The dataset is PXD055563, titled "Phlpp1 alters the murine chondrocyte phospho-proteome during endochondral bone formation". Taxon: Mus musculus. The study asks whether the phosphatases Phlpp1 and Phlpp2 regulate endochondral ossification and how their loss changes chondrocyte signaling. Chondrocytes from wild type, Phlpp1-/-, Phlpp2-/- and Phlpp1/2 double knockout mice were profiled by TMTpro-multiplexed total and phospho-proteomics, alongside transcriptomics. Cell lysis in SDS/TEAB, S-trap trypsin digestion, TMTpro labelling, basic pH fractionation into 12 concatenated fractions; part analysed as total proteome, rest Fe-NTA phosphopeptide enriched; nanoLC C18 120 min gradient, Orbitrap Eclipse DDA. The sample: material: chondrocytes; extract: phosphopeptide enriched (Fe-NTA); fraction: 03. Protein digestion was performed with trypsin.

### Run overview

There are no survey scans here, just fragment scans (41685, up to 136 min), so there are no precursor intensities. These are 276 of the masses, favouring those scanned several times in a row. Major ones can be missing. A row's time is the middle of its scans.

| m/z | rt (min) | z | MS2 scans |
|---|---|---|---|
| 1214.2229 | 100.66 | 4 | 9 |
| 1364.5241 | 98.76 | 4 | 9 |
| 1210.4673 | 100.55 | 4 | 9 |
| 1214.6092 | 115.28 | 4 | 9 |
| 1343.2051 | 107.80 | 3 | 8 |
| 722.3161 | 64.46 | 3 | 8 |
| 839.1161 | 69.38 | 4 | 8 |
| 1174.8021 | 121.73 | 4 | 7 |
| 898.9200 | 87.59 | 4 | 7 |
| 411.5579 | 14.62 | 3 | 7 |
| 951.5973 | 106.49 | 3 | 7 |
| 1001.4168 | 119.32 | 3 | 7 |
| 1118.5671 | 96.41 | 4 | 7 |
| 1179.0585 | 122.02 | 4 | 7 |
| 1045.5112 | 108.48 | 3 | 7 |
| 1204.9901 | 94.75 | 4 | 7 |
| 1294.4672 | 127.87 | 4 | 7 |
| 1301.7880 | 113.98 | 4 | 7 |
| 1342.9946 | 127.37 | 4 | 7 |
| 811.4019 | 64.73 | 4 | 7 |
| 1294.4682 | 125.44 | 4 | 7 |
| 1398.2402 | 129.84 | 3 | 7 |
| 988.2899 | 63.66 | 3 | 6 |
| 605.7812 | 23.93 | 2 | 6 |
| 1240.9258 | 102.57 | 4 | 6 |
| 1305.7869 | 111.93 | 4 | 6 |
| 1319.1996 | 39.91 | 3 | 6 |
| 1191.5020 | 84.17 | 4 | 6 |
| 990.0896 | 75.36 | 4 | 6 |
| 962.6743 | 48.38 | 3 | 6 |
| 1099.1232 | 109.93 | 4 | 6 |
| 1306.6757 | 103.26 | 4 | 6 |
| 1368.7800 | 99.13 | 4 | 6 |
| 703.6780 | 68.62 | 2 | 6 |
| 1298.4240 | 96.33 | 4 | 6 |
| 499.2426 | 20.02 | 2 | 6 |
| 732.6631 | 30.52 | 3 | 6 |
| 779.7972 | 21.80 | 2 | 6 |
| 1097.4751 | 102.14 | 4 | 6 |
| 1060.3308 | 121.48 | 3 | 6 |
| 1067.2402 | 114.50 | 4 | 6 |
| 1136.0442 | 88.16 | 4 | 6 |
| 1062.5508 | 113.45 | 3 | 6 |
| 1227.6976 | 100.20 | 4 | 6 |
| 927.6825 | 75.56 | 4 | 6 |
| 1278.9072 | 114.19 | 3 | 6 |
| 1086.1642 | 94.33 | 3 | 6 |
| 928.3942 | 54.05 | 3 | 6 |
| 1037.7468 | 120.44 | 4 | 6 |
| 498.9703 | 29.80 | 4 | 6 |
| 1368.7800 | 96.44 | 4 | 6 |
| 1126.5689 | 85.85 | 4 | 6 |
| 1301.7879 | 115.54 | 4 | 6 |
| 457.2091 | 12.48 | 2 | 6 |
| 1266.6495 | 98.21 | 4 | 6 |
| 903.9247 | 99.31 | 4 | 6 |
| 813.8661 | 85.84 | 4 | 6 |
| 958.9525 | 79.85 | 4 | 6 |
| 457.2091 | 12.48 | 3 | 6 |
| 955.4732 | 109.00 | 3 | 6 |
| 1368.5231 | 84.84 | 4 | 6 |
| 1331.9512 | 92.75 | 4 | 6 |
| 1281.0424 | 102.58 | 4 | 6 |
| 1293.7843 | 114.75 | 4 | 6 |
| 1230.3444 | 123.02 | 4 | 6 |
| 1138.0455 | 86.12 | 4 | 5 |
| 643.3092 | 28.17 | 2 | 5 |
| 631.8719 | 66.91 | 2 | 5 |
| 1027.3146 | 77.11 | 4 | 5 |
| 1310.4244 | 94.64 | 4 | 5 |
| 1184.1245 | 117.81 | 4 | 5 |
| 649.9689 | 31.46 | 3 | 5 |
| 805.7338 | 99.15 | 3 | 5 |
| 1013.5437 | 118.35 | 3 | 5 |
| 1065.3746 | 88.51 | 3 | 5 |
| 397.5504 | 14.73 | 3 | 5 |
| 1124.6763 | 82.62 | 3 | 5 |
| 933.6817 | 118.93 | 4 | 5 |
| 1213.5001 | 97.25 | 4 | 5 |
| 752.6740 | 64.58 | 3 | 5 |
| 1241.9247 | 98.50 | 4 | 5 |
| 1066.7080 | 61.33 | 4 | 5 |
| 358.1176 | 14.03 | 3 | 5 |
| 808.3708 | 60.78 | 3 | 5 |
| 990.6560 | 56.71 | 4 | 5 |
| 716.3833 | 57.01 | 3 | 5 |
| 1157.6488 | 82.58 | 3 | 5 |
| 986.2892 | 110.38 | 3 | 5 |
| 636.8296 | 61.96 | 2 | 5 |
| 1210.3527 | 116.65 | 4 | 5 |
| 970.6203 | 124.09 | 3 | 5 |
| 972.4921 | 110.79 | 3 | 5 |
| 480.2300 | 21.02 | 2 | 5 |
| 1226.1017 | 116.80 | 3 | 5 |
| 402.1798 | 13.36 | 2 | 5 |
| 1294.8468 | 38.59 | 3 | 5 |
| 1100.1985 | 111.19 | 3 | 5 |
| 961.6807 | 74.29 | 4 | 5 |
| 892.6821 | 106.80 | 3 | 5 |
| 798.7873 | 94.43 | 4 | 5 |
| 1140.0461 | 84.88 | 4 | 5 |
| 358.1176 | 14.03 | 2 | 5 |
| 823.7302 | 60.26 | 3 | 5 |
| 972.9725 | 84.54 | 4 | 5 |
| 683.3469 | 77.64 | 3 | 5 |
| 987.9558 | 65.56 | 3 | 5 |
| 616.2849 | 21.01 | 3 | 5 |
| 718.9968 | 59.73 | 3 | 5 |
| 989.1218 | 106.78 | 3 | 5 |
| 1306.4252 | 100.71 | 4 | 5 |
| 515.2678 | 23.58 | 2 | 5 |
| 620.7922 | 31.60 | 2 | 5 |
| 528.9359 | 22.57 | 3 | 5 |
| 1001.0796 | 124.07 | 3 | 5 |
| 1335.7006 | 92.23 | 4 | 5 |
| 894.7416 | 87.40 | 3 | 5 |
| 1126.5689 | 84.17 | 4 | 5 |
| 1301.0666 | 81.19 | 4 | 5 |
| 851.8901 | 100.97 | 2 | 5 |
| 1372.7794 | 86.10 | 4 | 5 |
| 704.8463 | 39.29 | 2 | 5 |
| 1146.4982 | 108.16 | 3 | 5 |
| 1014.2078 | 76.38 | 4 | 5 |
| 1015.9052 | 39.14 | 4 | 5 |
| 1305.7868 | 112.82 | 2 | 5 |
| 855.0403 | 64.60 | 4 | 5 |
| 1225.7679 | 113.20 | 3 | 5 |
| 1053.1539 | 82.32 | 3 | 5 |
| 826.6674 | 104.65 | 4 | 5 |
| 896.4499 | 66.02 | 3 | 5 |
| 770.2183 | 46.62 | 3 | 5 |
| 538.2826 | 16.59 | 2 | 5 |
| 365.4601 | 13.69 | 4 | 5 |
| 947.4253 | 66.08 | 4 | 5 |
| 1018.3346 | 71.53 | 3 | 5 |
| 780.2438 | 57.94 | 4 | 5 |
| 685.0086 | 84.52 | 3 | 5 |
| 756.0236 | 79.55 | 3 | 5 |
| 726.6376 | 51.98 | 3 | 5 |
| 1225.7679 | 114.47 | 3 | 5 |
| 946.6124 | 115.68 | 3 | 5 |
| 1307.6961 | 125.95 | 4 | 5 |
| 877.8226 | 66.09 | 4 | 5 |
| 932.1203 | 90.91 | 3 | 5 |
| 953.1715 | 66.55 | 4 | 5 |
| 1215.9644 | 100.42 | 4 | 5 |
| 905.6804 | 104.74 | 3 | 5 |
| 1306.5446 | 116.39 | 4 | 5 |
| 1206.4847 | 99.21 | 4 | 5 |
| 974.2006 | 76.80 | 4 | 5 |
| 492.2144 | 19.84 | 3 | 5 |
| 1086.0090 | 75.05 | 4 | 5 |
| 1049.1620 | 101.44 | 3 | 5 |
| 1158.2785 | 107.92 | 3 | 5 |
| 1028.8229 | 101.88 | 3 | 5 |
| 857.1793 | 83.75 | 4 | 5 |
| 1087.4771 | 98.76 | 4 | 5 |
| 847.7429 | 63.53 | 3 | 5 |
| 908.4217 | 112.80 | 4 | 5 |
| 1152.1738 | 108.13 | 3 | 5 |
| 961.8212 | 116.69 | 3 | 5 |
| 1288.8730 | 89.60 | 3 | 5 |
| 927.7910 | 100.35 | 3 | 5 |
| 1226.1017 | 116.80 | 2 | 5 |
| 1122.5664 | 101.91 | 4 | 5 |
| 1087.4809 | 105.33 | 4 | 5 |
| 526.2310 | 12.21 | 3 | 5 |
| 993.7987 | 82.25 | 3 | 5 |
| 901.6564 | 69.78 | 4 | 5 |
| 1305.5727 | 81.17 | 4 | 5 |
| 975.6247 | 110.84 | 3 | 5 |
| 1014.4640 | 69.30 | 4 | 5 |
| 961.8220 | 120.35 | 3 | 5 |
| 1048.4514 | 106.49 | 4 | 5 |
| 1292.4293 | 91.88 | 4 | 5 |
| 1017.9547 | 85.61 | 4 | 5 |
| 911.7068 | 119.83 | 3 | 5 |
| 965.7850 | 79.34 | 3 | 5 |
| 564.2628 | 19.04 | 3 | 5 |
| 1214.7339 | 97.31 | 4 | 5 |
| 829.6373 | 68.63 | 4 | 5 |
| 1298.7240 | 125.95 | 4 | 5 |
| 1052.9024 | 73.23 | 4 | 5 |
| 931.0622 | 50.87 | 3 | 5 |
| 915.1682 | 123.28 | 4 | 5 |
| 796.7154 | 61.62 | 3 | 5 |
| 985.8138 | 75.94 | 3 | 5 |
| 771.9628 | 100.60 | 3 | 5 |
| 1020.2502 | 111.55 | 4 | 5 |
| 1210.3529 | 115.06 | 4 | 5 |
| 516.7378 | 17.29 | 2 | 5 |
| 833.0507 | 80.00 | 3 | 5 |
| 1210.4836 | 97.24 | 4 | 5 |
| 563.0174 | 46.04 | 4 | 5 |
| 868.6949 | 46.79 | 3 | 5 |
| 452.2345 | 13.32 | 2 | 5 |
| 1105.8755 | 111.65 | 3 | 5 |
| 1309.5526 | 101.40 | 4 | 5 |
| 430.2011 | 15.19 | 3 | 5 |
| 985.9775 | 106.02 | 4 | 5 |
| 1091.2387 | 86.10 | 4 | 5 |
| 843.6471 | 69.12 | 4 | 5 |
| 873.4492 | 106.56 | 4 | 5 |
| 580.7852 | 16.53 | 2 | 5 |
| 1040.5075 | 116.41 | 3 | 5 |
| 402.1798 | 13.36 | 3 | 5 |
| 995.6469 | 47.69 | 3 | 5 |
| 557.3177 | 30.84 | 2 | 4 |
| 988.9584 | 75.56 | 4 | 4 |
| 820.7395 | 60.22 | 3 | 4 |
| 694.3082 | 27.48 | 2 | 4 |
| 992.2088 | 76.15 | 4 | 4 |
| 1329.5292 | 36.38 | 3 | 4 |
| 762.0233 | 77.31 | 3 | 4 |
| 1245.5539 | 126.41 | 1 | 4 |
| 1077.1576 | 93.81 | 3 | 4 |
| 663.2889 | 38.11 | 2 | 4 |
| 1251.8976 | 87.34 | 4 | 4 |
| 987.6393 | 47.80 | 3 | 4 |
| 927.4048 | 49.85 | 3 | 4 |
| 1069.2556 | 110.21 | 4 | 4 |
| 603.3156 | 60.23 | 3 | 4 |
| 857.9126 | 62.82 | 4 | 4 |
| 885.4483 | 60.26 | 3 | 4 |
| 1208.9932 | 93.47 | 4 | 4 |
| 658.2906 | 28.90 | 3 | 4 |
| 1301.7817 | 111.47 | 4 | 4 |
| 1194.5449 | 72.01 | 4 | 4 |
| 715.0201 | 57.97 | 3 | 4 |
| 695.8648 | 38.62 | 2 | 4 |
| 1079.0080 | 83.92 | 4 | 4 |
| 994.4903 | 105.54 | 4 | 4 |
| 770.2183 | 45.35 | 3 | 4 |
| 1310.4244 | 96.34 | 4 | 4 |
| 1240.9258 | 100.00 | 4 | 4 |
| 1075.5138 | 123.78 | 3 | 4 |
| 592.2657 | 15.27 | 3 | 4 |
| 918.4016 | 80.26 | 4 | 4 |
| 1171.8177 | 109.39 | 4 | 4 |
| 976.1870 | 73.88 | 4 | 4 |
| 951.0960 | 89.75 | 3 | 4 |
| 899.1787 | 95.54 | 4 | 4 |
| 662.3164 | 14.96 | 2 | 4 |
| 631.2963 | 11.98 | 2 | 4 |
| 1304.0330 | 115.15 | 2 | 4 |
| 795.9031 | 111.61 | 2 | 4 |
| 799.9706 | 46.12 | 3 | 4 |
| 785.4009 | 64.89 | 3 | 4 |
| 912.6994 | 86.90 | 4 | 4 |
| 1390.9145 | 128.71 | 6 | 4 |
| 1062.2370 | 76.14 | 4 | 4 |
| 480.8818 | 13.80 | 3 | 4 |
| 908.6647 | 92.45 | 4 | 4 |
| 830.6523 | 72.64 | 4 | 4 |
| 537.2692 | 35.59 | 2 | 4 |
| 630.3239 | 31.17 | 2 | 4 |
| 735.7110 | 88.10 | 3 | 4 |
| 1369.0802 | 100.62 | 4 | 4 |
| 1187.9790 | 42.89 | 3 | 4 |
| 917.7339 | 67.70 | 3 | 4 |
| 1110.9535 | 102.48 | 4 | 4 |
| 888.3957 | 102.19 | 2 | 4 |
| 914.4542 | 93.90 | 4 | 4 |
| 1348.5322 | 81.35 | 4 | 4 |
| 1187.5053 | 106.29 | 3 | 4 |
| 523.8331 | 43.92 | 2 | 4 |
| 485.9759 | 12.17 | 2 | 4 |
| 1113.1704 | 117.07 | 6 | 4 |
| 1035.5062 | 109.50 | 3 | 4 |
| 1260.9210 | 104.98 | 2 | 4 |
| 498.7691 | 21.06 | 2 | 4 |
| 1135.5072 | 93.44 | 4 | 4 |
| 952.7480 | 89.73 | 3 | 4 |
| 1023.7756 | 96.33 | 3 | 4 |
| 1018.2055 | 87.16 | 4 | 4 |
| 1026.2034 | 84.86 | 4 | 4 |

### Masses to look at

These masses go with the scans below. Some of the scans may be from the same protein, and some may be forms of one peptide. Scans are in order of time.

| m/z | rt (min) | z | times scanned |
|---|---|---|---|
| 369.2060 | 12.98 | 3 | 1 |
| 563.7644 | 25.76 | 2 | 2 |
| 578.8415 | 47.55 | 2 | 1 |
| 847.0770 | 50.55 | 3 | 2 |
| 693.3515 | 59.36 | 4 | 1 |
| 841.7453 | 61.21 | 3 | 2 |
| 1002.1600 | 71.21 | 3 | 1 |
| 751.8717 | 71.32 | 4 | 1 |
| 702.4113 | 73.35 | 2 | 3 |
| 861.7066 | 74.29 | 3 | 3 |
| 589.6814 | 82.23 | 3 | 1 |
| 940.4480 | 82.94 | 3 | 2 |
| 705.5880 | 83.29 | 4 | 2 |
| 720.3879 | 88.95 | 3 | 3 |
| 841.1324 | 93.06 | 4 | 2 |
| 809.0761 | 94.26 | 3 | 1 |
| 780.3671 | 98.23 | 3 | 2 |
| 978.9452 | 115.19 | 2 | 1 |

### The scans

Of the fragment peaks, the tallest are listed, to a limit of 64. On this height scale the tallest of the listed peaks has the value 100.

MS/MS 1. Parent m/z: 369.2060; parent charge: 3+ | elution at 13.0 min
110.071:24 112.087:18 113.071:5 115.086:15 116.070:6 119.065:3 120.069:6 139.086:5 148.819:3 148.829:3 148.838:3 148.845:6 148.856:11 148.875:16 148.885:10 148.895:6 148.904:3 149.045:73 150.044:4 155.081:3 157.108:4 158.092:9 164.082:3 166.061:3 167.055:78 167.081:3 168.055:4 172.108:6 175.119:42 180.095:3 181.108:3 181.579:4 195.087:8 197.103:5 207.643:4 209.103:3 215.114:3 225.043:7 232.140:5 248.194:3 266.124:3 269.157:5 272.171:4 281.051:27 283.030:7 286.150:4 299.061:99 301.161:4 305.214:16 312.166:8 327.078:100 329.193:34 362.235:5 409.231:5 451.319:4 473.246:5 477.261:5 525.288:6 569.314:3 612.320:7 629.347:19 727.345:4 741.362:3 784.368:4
Ions assigned: {"175.119": "y1", "232.140": "y2", "329.193": "y3", "629.347": "y6", "362.235": "b1", "477.261": "b2", "157.108": "y1-H2O", "158.092": "y1-NH3", "215.114": "y2-NH3", "312.166": "y3-NH3", "525.288": "y5-NH3", "612.320": "y6-NH3", "727.345": "y7-NH3", "112.087": "R-NH3 immonium", "305.214": "cleaved tag"}
Likeliest peptide: (+304.21)-GDSGRPGR
How sure: near certain
Source protein: Collagen alpha-2(VI) chain (Col6a2, Q02788)

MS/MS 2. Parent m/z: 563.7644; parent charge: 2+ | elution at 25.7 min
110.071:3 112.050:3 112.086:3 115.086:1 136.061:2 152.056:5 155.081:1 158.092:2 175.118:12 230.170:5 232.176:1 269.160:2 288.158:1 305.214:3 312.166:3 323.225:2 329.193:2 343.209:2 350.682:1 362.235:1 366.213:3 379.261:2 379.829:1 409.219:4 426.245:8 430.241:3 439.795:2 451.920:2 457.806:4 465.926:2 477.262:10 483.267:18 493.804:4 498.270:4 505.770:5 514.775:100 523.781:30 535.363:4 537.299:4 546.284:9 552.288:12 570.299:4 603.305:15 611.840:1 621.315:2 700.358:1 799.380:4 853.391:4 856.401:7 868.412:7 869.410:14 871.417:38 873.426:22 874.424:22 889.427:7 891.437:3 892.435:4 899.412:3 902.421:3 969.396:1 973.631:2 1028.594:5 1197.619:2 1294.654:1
Ions assigned: {"175.118": "y1", "329.193": "y3", "426.245": "y4", "483.267": "y5", "362.235": "b1", "477.262": "b2", "158.092": "y1-NH3", "312.166": "y3-NH3", "409.219": "y4-NH3", "552.288": "y6-H3PO4", "546.284": "b3-H3PO4", "603.305": "b4-H3PO4", "700.358": "b5-H3PO4", "514.775": "precursor-H3PO4++", "155.081": "int GP", "112.086": "R-NH3 immonium", "305.214": "cleaved tag"}
Likeliest peptide: (+304.21)-GDS(+79.97)GPPGR
How sure: near certain
Source protein: Collagen alpha-1(II) chain (Col2a1, P28481)

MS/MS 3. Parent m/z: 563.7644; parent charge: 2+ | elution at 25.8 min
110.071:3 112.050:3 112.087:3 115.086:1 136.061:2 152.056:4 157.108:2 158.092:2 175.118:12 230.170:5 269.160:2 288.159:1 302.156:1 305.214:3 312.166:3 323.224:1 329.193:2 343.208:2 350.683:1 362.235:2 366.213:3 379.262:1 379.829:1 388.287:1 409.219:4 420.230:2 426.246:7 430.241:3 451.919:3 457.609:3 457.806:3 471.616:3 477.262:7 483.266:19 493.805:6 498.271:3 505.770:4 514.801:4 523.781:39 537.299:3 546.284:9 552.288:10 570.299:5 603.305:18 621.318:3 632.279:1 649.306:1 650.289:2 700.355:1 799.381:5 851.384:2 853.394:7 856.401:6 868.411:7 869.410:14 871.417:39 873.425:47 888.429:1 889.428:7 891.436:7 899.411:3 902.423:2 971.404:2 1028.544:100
The same precursor as scan 2 and at about the same time. Recurring here: that scan's b1, b2, y1, y3, y4 and y5.
Ions assigned: {"175.118": "y1", "329.193": "y3", "426.246": "y4", "483.266": "y5", "362.235": "b1", "477.262": "b2", "157.108": "y1-H2O", "158.092": "y1-NH3", "312.166": "y3-NH3", "409.219": "y4-NH3", "552.288": "y6-H3PO4", "546.284": "b3-H3PO4", "603.305": "b4-H3PO4", "700.355": "b5-H3PO4", "112.087": "R-NH3 immonium", "305.214": "cleaved tag"}
Likeliest peptide: (+304.21)-GDS(+79.97)GPPGR
How sure: near certain
Source protein: Collagen alpha-1(II) chain (Col2a1, P28481)

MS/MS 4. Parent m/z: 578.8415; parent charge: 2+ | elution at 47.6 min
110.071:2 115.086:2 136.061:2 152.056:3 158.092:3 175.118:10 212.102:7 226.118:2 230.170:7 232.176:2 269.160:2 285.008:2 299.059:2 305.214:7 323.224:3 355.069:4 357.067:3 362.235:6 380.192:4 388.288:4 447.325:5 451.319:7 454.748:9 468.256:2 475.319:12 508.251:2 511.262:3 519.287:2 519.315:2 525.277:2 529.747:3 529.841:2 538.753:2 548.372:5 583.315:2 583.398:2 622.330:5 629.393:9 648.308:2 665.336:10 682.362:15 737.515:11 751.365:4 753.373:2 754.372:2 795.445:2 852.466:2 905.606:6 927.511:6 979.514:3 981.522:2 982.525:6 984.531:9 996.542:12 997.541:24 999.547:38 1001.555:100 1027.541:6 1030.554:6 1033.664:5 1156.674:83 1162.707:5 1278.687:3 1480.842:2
Ions assigned: {"175.118": "y1", "682.362": "y7", "795.445": "y8", "362.235": "b1", "475.319": "b2", "629.393": "b4", "158.092": "y1-NH3", "511.262": "y5-NH3", "665.336": "y7-NH3", "447.325": "a2", "1156.674": "precursor", "305.214": "cleaved tag"}
Likeliest peptide: (+304.21)-GLPGPQGAR
How sure: very likely
Source protein: Collagen alpha-1(II) chain (Col2a1, P28481)

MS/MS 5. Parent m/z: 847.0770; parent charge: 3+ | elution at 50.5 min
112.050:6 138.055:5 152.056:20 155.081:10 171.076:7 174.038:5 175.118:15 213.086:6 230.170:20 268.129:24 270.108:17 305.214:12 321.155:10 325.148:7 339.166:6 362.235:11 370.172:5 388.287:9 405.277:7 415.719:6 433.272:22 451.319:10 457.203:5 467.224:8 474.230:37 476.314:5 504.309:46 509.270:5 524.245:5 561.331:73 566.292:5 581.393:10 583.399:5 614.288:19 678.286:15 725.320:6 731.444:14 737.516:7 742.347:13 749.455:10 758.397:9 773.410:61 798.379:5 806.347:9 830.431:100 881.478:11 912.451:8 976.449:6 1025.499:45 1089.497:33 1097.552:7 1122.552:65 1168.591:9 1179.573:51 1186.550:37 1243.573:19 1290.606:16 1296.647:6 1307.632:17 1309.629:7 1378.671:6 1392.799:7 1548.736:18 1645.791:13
Ions assigned: {"175.118": "y1", "474.230": "y4", "678.286": "y6", "806.347": "y7", "976.449": "y9", "1089.497": "y10", "1186.550": "y11", "1243.573": "y12", "362.235": "b1", "433.272": "b2", "504.309": "b3", "561.331": "b4", "773.410": "b6", "830.431": "b7", "1097.552": "b10", "1168.591": "b11", "1296.647": "b12", "457.203": "y4-NH3", "614.288": "y6-CH4SO", "742.347": "y7-CH4SO", "912.451": "y9-CH4SO", "1025.499": "y10-CH4SO", "1122.552": "y11-CH4SO", "1179.573": "y12-CH4SO", "1307.632": "y13-CH4SO", "1378.671": "y14-CH4SO", "1548.736": "y16-CH4SO", "1645.791": "y17-CH4SO", "405.277": "a2", "476.314": "a3", "155.081": "int GP", "171.076": "int P(+15.99)G", "213.086": "int PD", "268.129": "int GPP(+15.99)", "270.108": "int GPD", "325.148": "int GPP(+15.99)G", "339.166": "int PP(+15.99)GA", "370.172": "int P(+15.99)GAQ", "467.224": "int PP(+15.99)GAQ", "509.270": "int PP(+15.99)GLQ", "524.245": "int PP(+15.99)GAQG", "566.292": "int PP(+15.99)GLQG", "305.214": "cleaved tag"}
Likeliest peptide: (+304.21)-GAAGPDGPP(+15.99)GAQGPP(+15.99)GLQGM(+15.99)P(+15.99)GER
How sure: likely
Source protein: Collagen alpha-1(II) chain (Col2a1, P28481), if the peptide is right

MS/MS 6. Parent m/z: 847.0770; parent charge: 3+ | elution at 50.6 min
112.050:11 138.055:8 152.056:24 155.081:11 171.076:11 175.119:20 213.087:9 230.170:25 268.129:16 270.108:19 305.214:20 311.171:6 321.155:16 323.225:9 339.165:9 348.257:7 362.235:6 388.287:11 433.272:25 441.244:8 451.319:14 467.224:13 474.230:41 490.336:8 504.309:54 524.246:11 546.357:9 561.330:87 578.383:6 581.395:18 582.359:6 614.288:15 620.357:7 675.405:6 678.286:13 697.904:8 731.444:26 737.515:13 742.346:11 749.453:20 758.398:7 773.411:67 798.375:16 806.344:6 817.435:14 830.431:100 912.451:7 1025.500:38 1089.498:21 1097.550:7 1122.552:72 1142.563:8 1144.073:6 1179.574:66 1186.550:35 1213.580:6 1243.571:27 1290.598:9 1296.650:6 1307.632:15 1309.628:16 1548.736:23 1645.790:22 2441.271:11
Ions assigned: {"175.119": "y1", "474.230": "y4", "678.286": "y6", "806.344": "y7", "1089.498": "y10", "1186.550": "y11", "1243.571": "y12", "362.235": "b1", "433.272": "b2", "504.309": "b3", "561.330": "b4", "773.411": "b6", "830.431": "b7", "1097.550": "b10", "1296.650": "b12", "614.288": "y6-CH4SO", "742.346": "y7-CH4SO", "912.451": "y9-CH4SO", "1025.500": "y10-CH4SO", "1122.552": "y11-CH4SO", "1179.574": "y12-CH4SO", "1307.632": "y13-CH4SO", "1548.736": "y16-CH4SO", "1645.790": "y17-CH4SO", "155.081": "int GP", "171.076": "int P(+15.99)G", "213.087": "int PD", "268.129": "int GPP(+15.99)", "270.108": "int GPD", "339.165": "int PP(+15.99)GA", "467.224": "int PP(+15.99)GAQ", "524.246": "int PP(+15.99)GAQG", "305.214": "cleaved tag"}
Likeliest peptide: (+304.21)-GAAGPDGPP(+15.99)GAQGPP(+15.99)GLQGM(+15.99)P(+15.99)GER
How sure: likely
Source protein: Collagen alpha-1(II) chain (Col2a1, P28481), if the peptide is right

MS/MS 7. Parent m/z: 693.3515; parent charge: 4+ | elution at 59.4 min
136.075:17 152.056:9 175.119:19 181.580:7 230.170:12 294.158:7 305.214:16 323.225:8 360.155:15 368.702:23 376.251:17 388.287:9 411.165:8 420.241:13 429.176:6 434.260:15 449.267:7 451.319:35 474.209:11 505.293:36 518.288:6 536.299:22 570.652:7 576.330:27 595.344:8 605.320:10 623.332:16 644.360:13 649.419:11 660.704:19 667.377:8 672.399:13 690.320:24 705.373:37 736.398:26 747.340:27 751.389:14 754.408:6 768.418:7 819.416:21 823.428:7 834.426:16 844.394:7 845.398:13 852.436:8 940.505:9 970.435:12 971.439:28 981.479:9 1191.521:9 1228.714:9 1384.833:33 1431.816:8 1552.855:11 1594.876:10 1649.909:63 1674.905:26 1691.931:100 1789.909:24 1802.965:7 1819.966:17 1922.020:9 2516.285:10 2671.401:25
Ions assigned: {"175.119": "y1", "434.260": "y7++", "1789.909": "y14", "449.267": "b2", "536.299": "b3", "623.332": "b4", "751.389": "b5", "852.436": "b6", "981.479": "b7", "595.344": "y10-H3PO4++", "1431.816": "y12-H3PO4", "1594.876": "y13-H3PO4", "1691.931": "y14-H3PO4", "1922.020": "y16-H3PO4", "518.288": "b3-H2O", "605.320": "b4-H2O", "834.426": "b6-H2O", "136.075": "Y immonium", "305.214": "cleaved tag"}
Likeliest peptide: (+304.21)-SGSSQTEPYLERPS(+79.97)PTRPLQR
How sure: near certain
Source protein: DENN domain-containing protein 4B (Dennd4b, Q3U1Y4)

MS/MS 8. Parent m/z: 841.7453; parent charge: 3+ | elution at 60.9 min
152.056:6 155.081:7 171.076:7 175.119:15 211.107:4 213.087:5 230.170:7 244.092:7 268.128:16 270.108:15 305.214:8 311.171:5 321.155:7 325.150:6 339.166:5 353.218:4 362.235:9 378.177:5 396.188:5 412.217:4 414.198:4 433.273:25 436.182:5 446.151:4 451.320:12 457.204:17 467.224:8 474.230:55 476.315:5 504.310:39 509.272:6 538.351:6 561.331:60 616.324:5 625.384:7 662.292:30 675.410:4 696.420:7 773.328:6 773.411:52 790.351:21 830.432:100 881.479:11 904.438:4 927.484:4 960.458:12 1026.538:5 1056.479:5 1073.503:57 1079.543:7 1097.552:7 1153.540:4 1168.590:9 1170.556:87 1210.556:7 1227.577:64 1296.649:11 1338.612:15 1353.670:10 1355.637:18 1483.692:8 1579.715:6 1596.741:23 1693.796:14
Ions assigned: {"175.119": "y1", "474.230": "y4", "662.292": "y6", "790.351": "y7", "960.458": "y9", "1073.503": "y10", "1170.556": "y11", "1227.577": "y12", "1355.637": "y13", "1483.692": "y15", "1596.741": "y16", "1693.796": "y17", "362.235": "b1", "433.273": "b2", "504.310": "b3", "561.331": "b4", "773.411": "b6", "830.432": "b7", "927.484": "b8", "1097.552": "b10", "1168.590": "b11", "1296.649": "b12", "1353.670": "b13", "457.204": "y4-NH3", "773.328": "y7-NH3", "1056.479": "y10-NH3", "1153.540": "y11-NH3", "1210.556": "y12-NH3", "1338.612": "y13-NH3", "1579.715": "y16-NH3", "1079.543": "b10-H2O", "476.315": "a3", "155.081": "int GP", "171.076": "int P(+15.99)G", "211.107": "int PP(+15.99)", "213.087": "int PD", "268.128": "int GPP(+15.99)", "270.108": "int GPD", "325.150": "int GPP(+15.99)G", "339.166": "int PP(+15.99)GA", "396.188": "int QGPP(+15.99)", "412.217": "int P(+15.99)GLQ", "467.224": "int PP(+15.99)GAQ", "509.272": "int PP(+15.99)GLQ", "305.214": "cleaved tag"}
Likeliest peptide: (+304.21)-GAAGPDGPP(+15.99)GAQGPP(+15.99)GLQGMP(+15.99)GER
How sure: likely
Source protein: Collagen alpha-1(II) chain (Col2a1, P28481), if the peptide is right

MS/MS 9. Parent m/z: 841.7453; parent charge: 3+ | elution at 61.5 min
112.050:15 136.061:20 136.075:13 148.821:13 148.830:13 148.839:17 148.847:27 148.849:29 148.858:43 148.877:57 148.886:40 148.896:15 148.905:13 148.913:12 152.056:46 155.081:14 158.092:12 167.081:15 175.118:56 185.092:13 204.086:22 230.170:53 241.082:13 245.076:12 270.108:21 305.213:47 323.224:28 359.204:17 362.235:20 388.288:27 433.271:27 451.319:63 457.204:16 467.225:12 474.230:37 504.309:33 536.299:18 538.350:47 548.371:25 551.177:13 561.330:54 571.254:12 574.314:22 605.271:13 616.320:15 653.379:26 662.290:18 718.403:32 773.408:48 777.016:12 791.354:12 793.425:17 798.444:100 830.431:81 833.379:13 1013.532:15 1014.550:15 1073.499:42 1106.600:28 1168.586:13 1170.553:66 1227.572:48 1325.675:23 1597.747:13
Ions assigned: {"175.118": "y1", "474.230": "y4", "605.271": "y5", "662.290": "y6", "1073.499": "y10", "1170.553": "y11", "1227.572": "y12", "362.235": "b1", "433.271": "b2", "504.309": "b3", "561.330": "b4", "773.408": "b6", "830.431": "b7", "1168.586": "b11", "158.092": "y1-NH3", "457.204": "y4-NH3", "270.108": "int GPD", "467.225": "int PP(+15.99)GAQ", "305.213": "cleaved tag"}
Likeliest peptide: (+304.21)-GAAGPDGPP(+15.99)GAQGPP(+15.99)GLQGMP(+15.99)GER
How sure: likely
Source protein: Collagen alpha-1(II) chain (Col2a1, P28481), if the peptide is right

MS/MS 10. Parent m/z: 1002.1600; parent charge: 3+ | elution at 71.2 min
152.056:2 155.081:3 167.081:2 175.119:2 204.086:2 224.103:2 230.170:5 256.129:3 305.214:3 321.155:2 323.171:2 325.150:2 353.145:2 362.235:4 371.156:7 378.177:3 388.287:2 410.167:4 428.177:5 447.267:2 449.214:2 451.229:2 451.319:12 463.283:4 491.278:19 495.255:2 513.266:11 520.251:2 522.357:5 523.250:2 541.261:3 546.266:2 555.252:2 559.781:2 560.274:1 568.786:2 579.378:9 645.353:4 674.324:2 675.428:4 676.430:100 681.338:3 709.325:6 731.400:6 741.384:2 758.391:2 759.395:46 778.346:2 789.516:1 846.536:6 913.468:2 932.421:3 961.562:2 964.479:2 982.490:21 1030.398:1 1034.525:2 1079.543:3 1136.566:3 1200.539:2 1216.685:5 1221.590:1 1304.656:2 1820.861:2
Ions assigned: {"451.319": "y1", "522.357": "y2", "579.378": "y3", "676.430": "y4", "789.516": "y5", "846.536": "y6", "961.562": "y7", "1216.685": "y10", "362.235": "b1", "491.278": "b2", "645.353": "b4", "759.395": "b5", "913.468": "b7", "741.384": "b5-H2O", "982.490": "b8-H3PO4", "1079.543": "b9-H3PO4", "1136.566": "b10-H3PO4", "1304.656": "b12-H3PO4", "463.283": "a2", "731.400": "a5", "155.081": "int PG", "256.129": "int PGT", "323.171": "int PGPA", "371.156": "int PGTD", "428.177": "int PGTDG", "451.229": "int PGPAGA", "541.261": "int PGTDGI", "305.214": "cleaved tag"}
Likeliest peptide: (+304.21)-GEPGNPGS(+79.97)PGPAGASGNPGTDGIPGAK(+304.21)
How sure: near certain
Source protein: Collagen alpha-1(II) chain (Col2a1, P28481)

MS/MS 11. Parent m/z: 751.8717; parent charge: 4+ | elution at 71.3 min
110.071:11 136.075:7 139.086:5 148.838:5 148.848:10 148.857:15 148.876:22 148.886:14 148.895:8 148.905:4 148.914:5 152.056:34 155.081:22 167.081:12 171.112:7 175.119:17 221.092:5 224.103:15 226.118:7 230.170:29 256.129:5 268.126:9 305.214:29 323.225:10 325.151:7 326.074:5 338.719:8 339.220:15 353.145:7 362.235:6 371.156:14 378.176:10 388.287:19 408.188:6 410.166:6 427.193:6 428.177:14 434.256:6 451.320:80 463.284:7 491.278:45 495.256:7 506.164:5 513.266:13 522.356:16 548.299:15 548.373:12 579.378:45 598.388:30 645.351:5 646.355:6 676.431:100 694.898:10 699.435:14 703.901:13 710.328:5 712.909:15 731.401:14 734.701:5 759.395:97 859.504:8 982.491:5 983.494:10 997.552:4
The same neutral mass as scan 10, at another charge and at about the same time. Recurring here: scan 10's b1, b2, b4, b5, y1, y2, y3 and y4.
Ions assigned: {"451.320": "y1", "522.356": "y2", "579.378": "y3", "676.431": "y4", "338.719": "y4++", "362.235": "b1", "491.278": "b2", "645.351": "b4", "759.395": "b5", "982.491": "b8-H3PO4", "463.284": "a2", "731.401": "a5", "155.081": "int PG", "171.112": "int GI", "226.118": "int GPA", "256.129": "int PGT", "371.156": "int PGTD", "428.177": "int PGTDG", "305.214": "cleaved tag"}
Likeliest peptide: (+304.21)-GEPGNPGS(+79.97)PGPAGASGNPGTDGIPGAK(+304.21)
How sure: very likely
Source protein: Collagen alpha-1(II) chain (Col2a1, P28481)

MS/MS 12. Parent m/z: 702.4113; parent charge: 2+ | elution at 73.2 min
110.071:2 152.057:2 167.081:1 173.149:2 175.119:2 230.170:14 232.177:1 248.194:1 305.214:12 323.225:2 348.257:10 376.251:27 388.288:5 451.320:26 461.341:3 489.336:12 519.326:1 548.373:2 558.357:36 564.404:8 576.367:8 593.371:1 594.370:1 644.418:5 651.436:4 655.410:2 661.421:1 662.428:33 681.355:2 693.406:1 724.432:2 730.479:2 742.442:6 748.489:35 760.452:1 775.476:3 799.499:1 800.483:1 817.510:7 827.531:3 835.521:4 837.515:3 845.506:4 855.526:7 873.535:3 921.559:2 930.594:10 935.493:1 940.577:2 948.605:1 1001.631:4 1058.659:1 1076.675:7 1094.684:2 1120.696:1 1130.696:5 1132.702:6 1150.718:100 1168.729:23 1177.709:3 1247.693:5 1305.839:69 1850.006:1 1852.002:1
Ions assigned: {"451.320": "y1", "564.404": "y2", "651.436": "y3", "748.489": "y4", "376.251": "b1", "489.336": "b2", "730.479": "y4-H2O", "817.510": "y5-H3PO4", "930.594": "y6-H3PO4", "558.357": "b3-H3PO4", "655.410": "b4-H3PO4", "742.442": "b5-H3PO4", "855.526": "b6-H3PO4", "935.493": "b6-H2O", "348.257": "a1", "461.341": "a2", "693.406": "precursor-H2O++", "305.214": "cleaved tag"}
Likeliest peptide: (+304.21)-AIS(+79.97)PSIK(+304.21)
How sure: near certain
Source protein: Integrator complex subunit 1 (Ints1, Q6P4S8)

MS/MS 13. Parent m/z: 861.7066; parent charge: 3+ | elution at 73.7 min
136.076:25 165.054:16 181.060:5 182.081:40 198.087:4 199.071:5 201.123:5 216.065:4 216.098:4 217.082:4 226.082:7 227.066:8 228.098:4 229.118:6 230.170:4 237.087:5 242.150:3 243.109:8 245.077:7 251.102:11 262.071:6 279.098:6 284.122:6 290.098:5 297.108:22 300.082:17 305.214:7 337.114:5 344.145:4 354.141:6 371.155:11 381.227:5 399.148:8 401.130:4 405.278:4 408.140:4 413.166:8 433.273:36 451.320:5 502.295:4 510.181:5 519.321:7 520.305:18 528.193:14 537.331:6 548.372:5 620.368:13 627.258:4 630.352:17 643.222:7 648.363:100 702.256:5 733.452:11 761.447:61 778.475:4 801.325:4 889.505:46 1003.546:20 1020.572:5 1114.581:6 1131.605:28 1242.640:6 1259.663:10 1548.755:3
Ions assigned: {"182.081": "y1", "297.108": "y2", "433.273": "b1", "520.305": "b2", "648.363": "b3", "761.447": "b4", "889.505": "b5", "1003.546": "b6", "1131.605": "b7", "1259.663": "b8", "1548.755": "b11", "279.098": "y2-H2O", "408.140": "y3-H2O", "502.295": "b2-H2O", "630.352": "b3-H2O", "1114.581": "b7-NH3", "1242.640": "b8-NH3", "405.278": "a1", "620.368": "a3", "733.452": "a4", "198.087": "int SQ-H2O", "201.123": "int DL-CO", "216.098": "int SQ", "217.082": "int ED-CO", "227.066": "int ED-H2O", "229.118": "int DL", "242.150": "int QI", "243.109": "int QN", "245.077": "int ED", "290.098": "int SSD", "344.145": "int DLD", "136.076": "Y immonium", "305.214": "cleaved tag"}
Likeliest peptide: (+304.21)-QSQIQNQQSSDLDS(+79.97)DVEDY
How sure: likely
Competing matches: (+304.21)-QSQIQNQQS(+79.97)SDLDSDVEDY (long shot); (+304.21)-QSQIQNQQSS(+79.97)DLDSDVEDY (long shot)
Same sequence; the site is what is uncertain.
Source protein: DNA ligase 1 (Lig1, P37913)

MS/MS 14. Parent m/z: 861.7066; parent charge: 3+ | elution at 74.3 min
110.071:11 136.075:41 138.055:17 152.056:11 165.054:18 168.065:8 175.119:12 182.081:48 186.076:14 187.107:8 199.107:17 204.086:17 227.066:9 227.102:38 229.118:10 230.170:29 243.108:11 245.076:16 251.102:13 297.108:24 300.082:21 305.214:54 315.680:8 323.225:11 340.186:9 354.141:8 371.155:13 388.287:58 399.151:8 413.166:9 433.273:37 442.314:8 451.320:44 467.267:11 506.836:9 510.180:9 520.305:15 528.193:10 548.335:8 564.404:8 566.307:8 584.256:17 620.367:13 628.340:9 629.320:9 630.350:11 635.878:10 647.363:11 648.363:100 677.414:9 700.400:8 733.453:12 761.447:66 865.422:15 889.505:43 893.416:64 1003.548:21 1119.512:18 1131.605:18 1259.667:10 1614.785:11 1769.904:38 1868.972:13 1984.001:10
Ions assigned: {"182.081": "y1", "297.108": "y2", "433.273": "b1", "520.305": "b2", "648.363": "b3", "761.447": "b4", "889.505": "b5", "1003.548": "b6", "1131.605": "b7", "1259.667": "b8", "630.350": "b3-H2O", "620.367": "a3", "733.453": "a4", "136.075": "Y immonium", "305.214": "cleaved tag"}
Likeliest peptide: (+304.21)-QSQIQNQQS(+79.97)SDLDSDVEDY
How sure: long shot
Competing matches: (+304.21)-QSQIQNQQSS(+79.97)DLDSDVEDY (long shot); (+304.21)-QSQIQNQQSSDLDS(+79.97)DVEDY (long shot)
Same sequence; the site is what is uncertain.
Source protein: DNA ligase 1 (Lig1, P37913)

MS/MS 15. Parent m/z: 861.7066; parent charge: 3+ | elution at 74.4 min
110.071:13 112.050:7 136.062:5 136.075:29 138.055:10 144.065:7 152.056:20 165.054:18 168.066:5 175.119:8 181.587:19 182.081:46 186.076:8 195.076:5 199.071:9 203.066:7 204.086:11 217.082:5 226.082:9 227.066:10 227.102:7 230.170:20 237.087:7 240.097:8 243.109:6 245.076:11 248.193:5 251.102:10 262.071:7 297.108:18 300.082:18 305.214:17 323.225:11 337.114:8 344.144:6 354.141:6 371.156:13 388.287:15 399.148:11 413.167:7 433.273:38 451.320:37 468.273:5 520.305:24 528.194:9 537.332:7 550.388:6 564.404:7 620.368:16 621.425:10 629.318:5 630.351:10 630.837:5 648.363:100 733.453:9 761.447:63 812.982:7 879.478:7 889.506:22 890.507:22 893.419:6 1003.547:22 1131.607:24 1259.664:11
Ions assigned: {"182.081": "y1", "297.108": "y2", "433.273": "b1", "520.305": "b2", "648.363": "b3", "761.447": "b4", "889.506": "b5", "1003.547": "b6", "1131.607": "b7", "1259.664": "b8", "630.351": "b3-H2O", "620.368": "a3", "733.453": "a4", "203.066": "int DS", "217.082": "int ED-CO", "227.066": "int ED-H2O", "243.109": "int QN", "245.076": "int ED", "344.144": "int DLD", "136.075": "Y immonium", "305.214": "cleaved tag", "890.507": "b5 13C"}
Likeliest peptide: (+304.21)-QSQIQNQQSS(+79.97)DLDSDVEDY
How sure: long shot
Competing matches: (+304.21)-QSQIQNQQSSDLDS(+79.97)DVEDY (long shot); (+304.21)-QSQIQNQQS(+79.97)SDLDSDVEDY (long shot)
Same sequence; the site is what is uncertain.
Source protein: DNA ligase 1 (Lig1, P37913)

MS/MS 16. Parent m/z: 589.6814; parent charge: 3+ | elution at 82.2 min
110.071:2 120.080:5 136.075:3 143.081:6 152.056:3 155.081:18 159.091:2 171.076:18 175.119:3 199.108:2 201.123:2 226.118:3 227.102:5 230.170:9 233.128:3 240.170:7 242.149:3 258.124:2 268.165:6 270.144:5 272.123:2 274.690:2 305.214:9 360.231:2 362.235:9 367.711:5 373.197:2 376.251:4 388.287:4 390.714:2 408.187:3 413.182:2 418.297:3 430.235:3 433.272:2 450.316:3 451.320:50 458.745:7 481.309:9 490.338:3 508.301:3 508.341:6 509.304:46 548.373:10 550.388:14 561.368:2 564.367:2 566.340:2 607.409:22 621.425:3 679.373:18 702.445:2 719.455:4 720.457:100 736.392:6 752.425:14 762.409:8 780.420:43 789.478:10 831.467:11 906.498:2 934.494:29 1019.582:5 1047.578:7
Ions assigned: {"451.320": "y1", "550.388": "y2", "607.409": "y3", "720.457": "y4", "362.235": "b1", "509.304": "b2", "679.373": "b4", "780.420": "b5", "934.494": "b7", "1047.578": "b8", "702.445": "y4-H2O", "762.409": "b5-H2O", "481.309": "a2", "752.425": "a5", "906.498": "a7", "1019.582": "a8", "143.081": "int P(+15.99)G-CO", "155.081": "int PG", "171.076": "int P(+15.99)G", "199.108": "int TP", "268.165": "int PGL", "270.144": "int P(+15.99)GV", "272.123": "int P(+15.99)GT", "120.080": "F immonium", "305.214": "cleaved tag"}
Likeliest peptide: (+304.21)-GFP(+15.99)GTPGLP(+15.99)GVK(+304.21)
How sure: likely
Source protein: Collagen alpha-1(II) chain (Col2a1, P28481), if the peptide is right

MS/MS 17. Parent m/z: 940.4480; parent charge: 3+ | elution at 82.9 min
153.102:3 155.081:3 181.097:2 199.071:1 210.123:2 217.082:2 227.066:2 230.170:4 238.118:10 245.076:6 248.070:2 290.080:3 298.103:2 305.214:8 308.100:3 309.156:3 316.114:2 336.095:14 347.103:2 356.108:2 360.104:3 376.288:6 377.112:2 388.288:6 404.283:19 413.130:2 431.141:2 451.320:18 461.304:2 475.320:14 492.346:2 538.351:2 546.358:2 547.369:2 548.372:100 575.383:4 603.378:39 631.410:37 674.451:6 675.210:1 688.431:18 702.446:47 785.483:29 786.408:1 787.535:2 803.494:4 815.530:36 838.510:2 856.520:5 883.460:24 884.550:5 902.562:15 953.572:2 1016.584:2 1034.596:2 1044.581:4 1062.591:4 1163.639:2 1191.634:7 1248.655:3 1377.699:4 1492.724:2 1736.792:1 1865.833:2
Ions assigned: {"451.320": "y1", "548.372": "y2", "786.408": "y4", "883.460": "y5", "404.283": "b1", "475.320": "b2", "603.378": "b3", "702.446": "b4", "815.530": "b5", "902.562": "b6", "1062.591": "b7", "1191.634": "b8", "1248.655": "b9", "1377.699": "b10", "1492.724": "b11", "1736.792": "b13", "1865.833": "b14", "631.410": "y3-H3PO4", "688.431": "y4-H3PO4", "785.483": "y5-H3PO4", "856.520": "y6-H3PO4", "884.550": "b6-H2O", "1044.581": "b7-H2O", "376.288": "a1", "575.383": "a3", "674.451": "a4", "787.535": "a5", "1034.596": "a7", "1163.639": "a8", "155.081": "int PG", "217.082": "int ED-CO", "227.066": "int ED-H2O", "245.076": "int ED", "248.070": "int SC(+57.02)", "290.080": "int C(+57.02)E", "298.103": "int EGE-H2O", "316.114": "int EGE", "336.095": "int PGT(+79.97)", "347.103": "int C(+57.02)EG", "360.104": "int DED", "377.112": "int SC(+57.02)E", "431.141": "int EGED", "305.214": "cleaved tag"}
Likeliest peptide: (+304.21)-VAQVLSC(+57.02)EGEDEDEAPGT(+79.97)PK(+304.21)
How sure: near certain
Source protein: DNA ligase 1 (Lig1, P37913)

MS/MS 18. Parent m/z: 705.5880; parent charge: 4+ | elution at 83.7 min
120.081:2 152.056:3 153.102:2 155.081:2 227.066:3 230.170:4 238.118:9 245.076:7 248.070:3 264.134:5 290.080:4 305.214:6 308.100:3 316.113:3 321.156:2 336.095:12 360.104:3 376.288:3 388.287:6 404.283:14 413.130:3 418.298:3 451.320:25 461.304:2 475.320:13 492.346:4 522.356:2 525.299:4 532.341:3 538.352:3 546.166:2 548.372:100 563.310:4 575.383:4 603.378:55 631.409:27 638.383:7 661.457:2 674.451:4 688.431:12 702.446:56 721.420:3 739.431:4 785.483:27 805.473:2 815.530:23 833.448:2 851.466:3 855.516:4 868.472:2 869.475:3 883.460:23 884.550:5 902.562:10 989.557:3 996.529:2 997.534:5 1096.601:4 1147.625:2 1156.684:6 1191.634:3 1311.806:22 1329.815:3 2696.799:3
Same neutral mass as scan 17, at another charge. The peaks in common include that scan's b3, b4, b5, b6, b8, y1, y2 and y5.
Ions assigned: {"451.320": "y1", "548.372": "y2", "883.460": "y5", "404.283": "b1", "475.320": "b2", "603.378": "b3", "702.446": "b4", "815.530": "b5", "902.562": "b6", "1191.634": "b8", "631.409": "y3-H3PO4", "688.431": "y4-H3PO4", "785.483": "y5-H3PO4", "884.550": "b6-H2O", "376.288": "a1", "575.383": "a3", "674.451": "a4", "155.081": "int PG", "227.066": "int ED-H2O", "245.076": "int ED", "248.070": "int SC(+57.02)", "290.080": "int C(+57.02)E", "316.113": "int EGE", "336.095": "int PGT(+79.97)", "360.104": "int DED", "305.214": "cleaved tag"}
Likeliest peptide: (+304.21)-VAQVLSC(+57.02)EGEDEDEAPGT(+79.97)PK(+304.21)
How sure: near certain
Source protein: DNA ligase 1 (Lig1, P37913)
Another precursor seems to contribute: (+304.21)-GYLTEQVNQDLPK(+304.21), 3+, precursor 705.06. Ions: b2 525.299, b3 638.383, y3 661.457, b4 739.431, b5 868.472, b6 996.529

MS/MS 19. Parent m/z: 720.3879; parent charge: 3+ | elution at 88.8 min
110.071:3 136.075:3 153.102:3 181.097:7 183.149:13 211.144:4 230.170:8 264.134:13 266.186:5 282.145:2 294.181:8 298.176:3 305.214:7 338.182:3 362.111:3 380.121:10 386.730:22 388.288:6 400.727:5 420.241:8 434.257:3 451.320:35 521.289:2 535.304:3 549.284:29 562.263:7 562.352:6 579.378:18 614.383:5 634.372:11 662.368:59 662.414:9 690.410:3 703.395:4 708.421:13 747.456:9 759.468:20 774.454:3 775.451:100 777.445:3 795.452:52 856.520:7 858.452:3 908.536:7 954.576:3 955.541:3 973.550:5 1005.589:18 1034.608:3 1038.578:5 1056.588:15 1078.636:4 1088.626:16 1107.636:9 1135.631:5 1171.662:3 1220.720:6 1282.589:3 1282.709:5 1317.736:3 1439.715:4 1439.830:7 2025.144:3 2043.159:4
Ions assigned: {"451.320": "y1", "579.378": "y2", "708.421": "y3", "795.452": "y4", "908.536": "y5", "1005.589": "y6", "420.241": "b1", "549.284": "b2", "662.368": "b3", "775.451": "b4", "973.550": "b6", "562.352": "y2-NH3", "690.410": "y3-H2O", "777.445": "y4-H2O", "1088.626": "y7-H3PO4", "955.541": "b6-H2O", "1056.588": "b7-H3PO4", "521.289": "a2", "634.372": "a3", "747.456": "a4", "183.149": "int LP-CO", "211.144": "int LP", "298.176": "int PIS", "362.111": "int PTT(+79.97)-H2O", "380.121": "int PTT(+79.97)", "305.214": "cleaved tag"}
Likeliest peptide: (+304.21)-DEILPTT(+79.97)PISEQK(+304.21)
How sure: near certain
Source protein: Small ribosomal subunit protein uS3 (Rps3, P62908)

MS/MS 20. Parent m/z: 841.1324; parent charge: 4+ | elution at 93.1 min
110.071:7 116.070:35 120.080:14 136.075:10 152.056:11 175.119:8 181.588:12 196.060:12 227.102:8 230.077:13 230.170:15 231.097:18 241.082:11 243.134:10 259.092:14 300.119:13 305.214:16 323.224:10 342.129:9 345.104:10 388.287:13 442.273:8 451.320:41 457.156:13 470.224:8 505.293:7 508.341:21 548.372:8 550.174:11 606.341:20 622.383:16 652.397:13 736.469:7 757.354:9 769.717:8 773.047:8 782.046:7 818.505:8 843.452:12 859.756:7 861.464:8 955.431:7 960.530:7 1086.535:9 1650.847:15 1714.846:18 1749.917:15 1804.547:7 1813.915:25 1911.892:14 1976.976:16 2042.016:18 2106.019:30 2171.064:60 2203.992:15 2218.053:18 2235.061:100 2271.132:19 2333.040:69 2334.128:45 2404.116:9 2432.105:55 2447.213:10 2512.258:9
Ions assigned: {"116.070": "y1", "231.097": "y2", "442.273": "b1", "1911.892": "b10", "2203.992": "b12", "2333.040": "b13", "2432.105": "b14", "1714.846": "b9-H3PO4", "1813.915": "b10-H3PO4", "1976.976": "b11-H3PO4", "2106.019": "b12-H3PO4", "2235.061": "b13-H3PO4", "2334.128": "b14-H3PO4", "2447.213": "b15-H3PO4", "2404.116": "a14", "230.077": "int DN", "241.082": "int EE-H2O", "243.134": "int IE", "259.092": "int EE", "345.104": "int DND", "110.071": "H immonium", "136.075": "Y immonium", "305.214": "cleaved tag"}
Likeliest peptide: (+304.21)-HNS(+79.97)M(+15.99)EDHK(+304.21)EVYEEVIEEVDNDP
How sure: very likely
Source protein: Intraflagellar transport protein 140 homolog (Ift140, E9PY46)

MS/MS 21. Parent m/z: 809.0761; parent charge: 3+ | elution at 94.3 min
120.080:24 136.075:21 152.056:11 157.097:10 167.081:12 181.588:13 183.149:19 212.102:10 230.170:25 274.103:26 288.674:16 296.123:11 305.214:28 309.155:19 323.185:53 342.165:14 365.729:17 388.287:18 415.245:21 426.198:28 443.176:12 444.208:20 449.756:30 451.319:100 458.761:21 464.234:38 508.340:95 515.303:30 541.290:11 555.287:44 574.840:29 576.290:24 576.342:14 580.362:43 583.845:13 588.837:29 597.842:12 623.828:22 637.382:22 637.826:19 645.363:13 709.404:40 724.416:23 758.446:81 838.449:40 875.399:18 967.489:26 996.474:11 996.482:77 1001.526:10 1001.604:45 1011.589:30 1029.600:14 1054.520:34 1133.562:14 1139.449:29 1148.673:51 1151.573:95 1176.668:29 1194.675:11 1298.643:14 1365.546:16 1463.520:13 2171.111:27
Ions assigned: {"451.319": "y1", "580.362": "y2", "709.404": "y3", "838.449": "y4", "967.489": "y5", "1054.520": "y6", "1151.573": "y7", "576.290": "y7++", "1298.643": "y8", "576.342": "b2", "288.674": "b2++", "464.234": "b5++", "637.826": "b8++", "1133.562": "y7-H2O", "645.363": "b3-H3PO4", "323.185": "b3-H3PO4++", "758.446": "b4-H3PO4", "415.245": "b5-H3PO4++", "996.482": "b6-H2O", "458.761": "b6-H3PO4++", "1029.600": "b7-H3PO4", "515.303": "b7-H3PO4++", "555.287": "b7-H2O++", "1176.668": "b8-H3PO4", "588.837": "b8-H3PO4++", "443.176": "int PSEE", "120.080": "F immonium", "305.214": "cleaved tag"}
Likeliest peptide: (+304.21)-RDS(+79.97)LASLFPSEEEEK(+304.21)
How sure: near certain
Source protein: Kinesin light chain 3 (Klc3, Q91W40)

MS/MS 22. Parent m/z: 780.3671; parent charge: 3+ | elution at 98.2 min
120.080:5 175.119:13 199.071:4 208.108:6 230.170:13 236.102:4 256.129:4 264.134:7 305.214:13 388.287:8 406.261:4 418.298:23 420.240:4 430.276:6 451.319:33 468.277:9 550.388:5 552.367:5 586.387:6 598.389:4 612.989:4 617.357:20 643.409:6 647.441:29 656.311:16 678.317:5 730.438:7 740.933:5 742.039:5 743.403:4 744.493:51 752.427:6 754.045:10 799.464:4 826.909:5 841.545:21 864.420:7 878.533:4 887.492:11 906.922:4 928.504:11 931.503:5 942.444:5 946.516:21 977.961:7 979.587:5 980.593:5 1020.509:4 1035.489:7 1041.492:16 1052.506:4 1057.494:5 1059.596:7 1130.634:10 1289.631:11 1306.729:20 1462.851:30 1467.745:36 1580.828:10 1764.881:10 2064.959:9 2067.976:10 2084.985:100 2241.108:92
Ions assigned: none made
Likeliest peptide: unassigned

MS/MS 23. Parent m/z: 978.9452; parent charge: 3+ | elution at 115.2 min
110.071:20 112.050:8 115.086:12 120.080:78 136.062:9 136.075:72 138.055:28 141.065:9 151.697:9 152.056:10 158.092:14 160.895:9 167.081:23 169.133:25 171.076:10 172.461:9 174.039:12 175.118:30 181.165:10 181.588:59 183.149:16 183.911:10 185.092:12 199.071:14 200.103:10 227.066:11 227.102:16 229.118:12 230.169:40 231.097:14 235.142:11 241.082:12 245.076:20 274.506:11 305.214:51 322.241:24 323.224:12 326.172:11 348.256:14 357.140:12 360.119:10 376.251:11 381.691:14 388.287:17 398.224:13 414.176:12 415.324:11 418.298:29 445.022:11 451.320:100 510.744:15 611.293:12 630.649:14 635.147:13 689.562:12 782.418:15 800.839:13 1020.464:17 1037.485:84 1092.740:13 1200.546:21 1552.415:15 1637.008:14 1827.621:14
Ions assigned: none made
Likeliest peptide: no confident match

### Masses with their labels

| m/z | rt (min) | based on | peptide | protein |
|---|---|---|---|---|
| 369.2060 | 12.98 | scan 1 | (+304.21)-GDSGRPGR | Col6a2 |
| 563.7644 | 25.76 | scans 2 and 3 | (+304.21)-GDS(+79.97)GPPGR | Col2a1 |
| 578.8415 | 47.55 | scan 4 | (+304.21)-GLPGPQGAR | Col2a1 |
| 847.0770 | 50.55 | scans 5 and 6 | (+304.21)-GAAGPDGPP(+15.99)GAQGPP(+15.99)GLQGM(+15.99)P(+15.99)GER (uncertain) | Col2a1, if the peptide is right |
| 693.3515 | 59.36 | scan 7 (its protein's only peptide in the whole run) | (+304.21)-SGSSQTEPYLERPS(+79.97)PTRPLQR | Dennd4b (rests on one peptide) |
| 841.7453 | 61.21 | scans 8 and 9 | (+304.21)-GAAGPDGPP(+15.99)GAQGPP(+15.99)GLQGMP(+15.99)GER (uncertain) | Col2a1, if the peptide is right |
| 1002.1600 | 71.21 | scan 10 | (+304.21)-GEPGNPGS(+79.97)PGPAGASGNPGTDGIPGAK(+304.21) | Col2a1 |
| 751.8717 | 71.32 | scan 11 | (+304.21)-GEPGNPGS(+79.97)PGPAGASGNPGTDGIPGAK(+304.21) | Col2a1 |
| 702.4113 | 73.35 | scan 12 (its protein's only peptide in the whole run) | (+304.21)-AIS(+79.97)PSIK(+304.21) | Ints1 (rests on one peptide) |
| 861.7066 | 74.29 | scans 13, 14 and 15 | (+304.21)-QSQIQNQQSSDLDS(+79.97)DVEDY (site uncertain) | Lig1 |
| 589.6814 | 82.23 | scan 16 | (+304.21)-GFP(+15.99)GTPGLP(+15.99)GVK(+304.21) (uncertain) | Col2a1, if the peptide is right |
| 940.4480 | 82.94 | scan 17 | (+304.21)-VAQVLSC(+57.02)EGEDEDEAPGT(+79.97)PK(+304.21) | Lig1 |
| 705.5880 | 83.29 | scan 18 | (+304.21)-VAQVLSC(+57.02)EGEDEDEAPGT(+79.97)PK(+304.21) | Lig1 |
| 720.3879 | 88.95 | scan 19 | (+304.21)-DEILPTT(+79.97)PISEQK(+304.21) | Rps3 |
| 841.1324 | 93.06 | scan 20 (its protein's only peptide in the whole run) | (+304.21)-HNS(+79.97)M(+15.99)EDHK(+304.21)EVYEEVIEEVDNDP | Ift140 (rests on one peptide) |
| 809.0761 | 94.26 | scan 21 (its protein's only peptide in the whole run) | (+304.21)-RDS(+79.97)LASLFPSEEEEK(+304.21) | Klc3 (rests on one peptide) |
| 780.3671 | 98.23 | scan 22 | unassigned | - |
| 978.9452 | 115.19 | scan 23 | unassigned | - |

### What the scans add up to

- Scans 2, 3, 4, 10 and 11: 3 peptides of Collagen alpha-1(II) chain (Col2a1, P28481). These scans cover residues 267-275, 393-419 and 933-940 of its 1487 residues. Scans 5, 6, 8, 9 and 16 may belong here too.
- Scans 13, 14, 15, 17 and 18: 2 peptides of DNA ligase 1 (Lig1, P37913). These scans cover residues 60-79 and 898-916 of its 916 residues.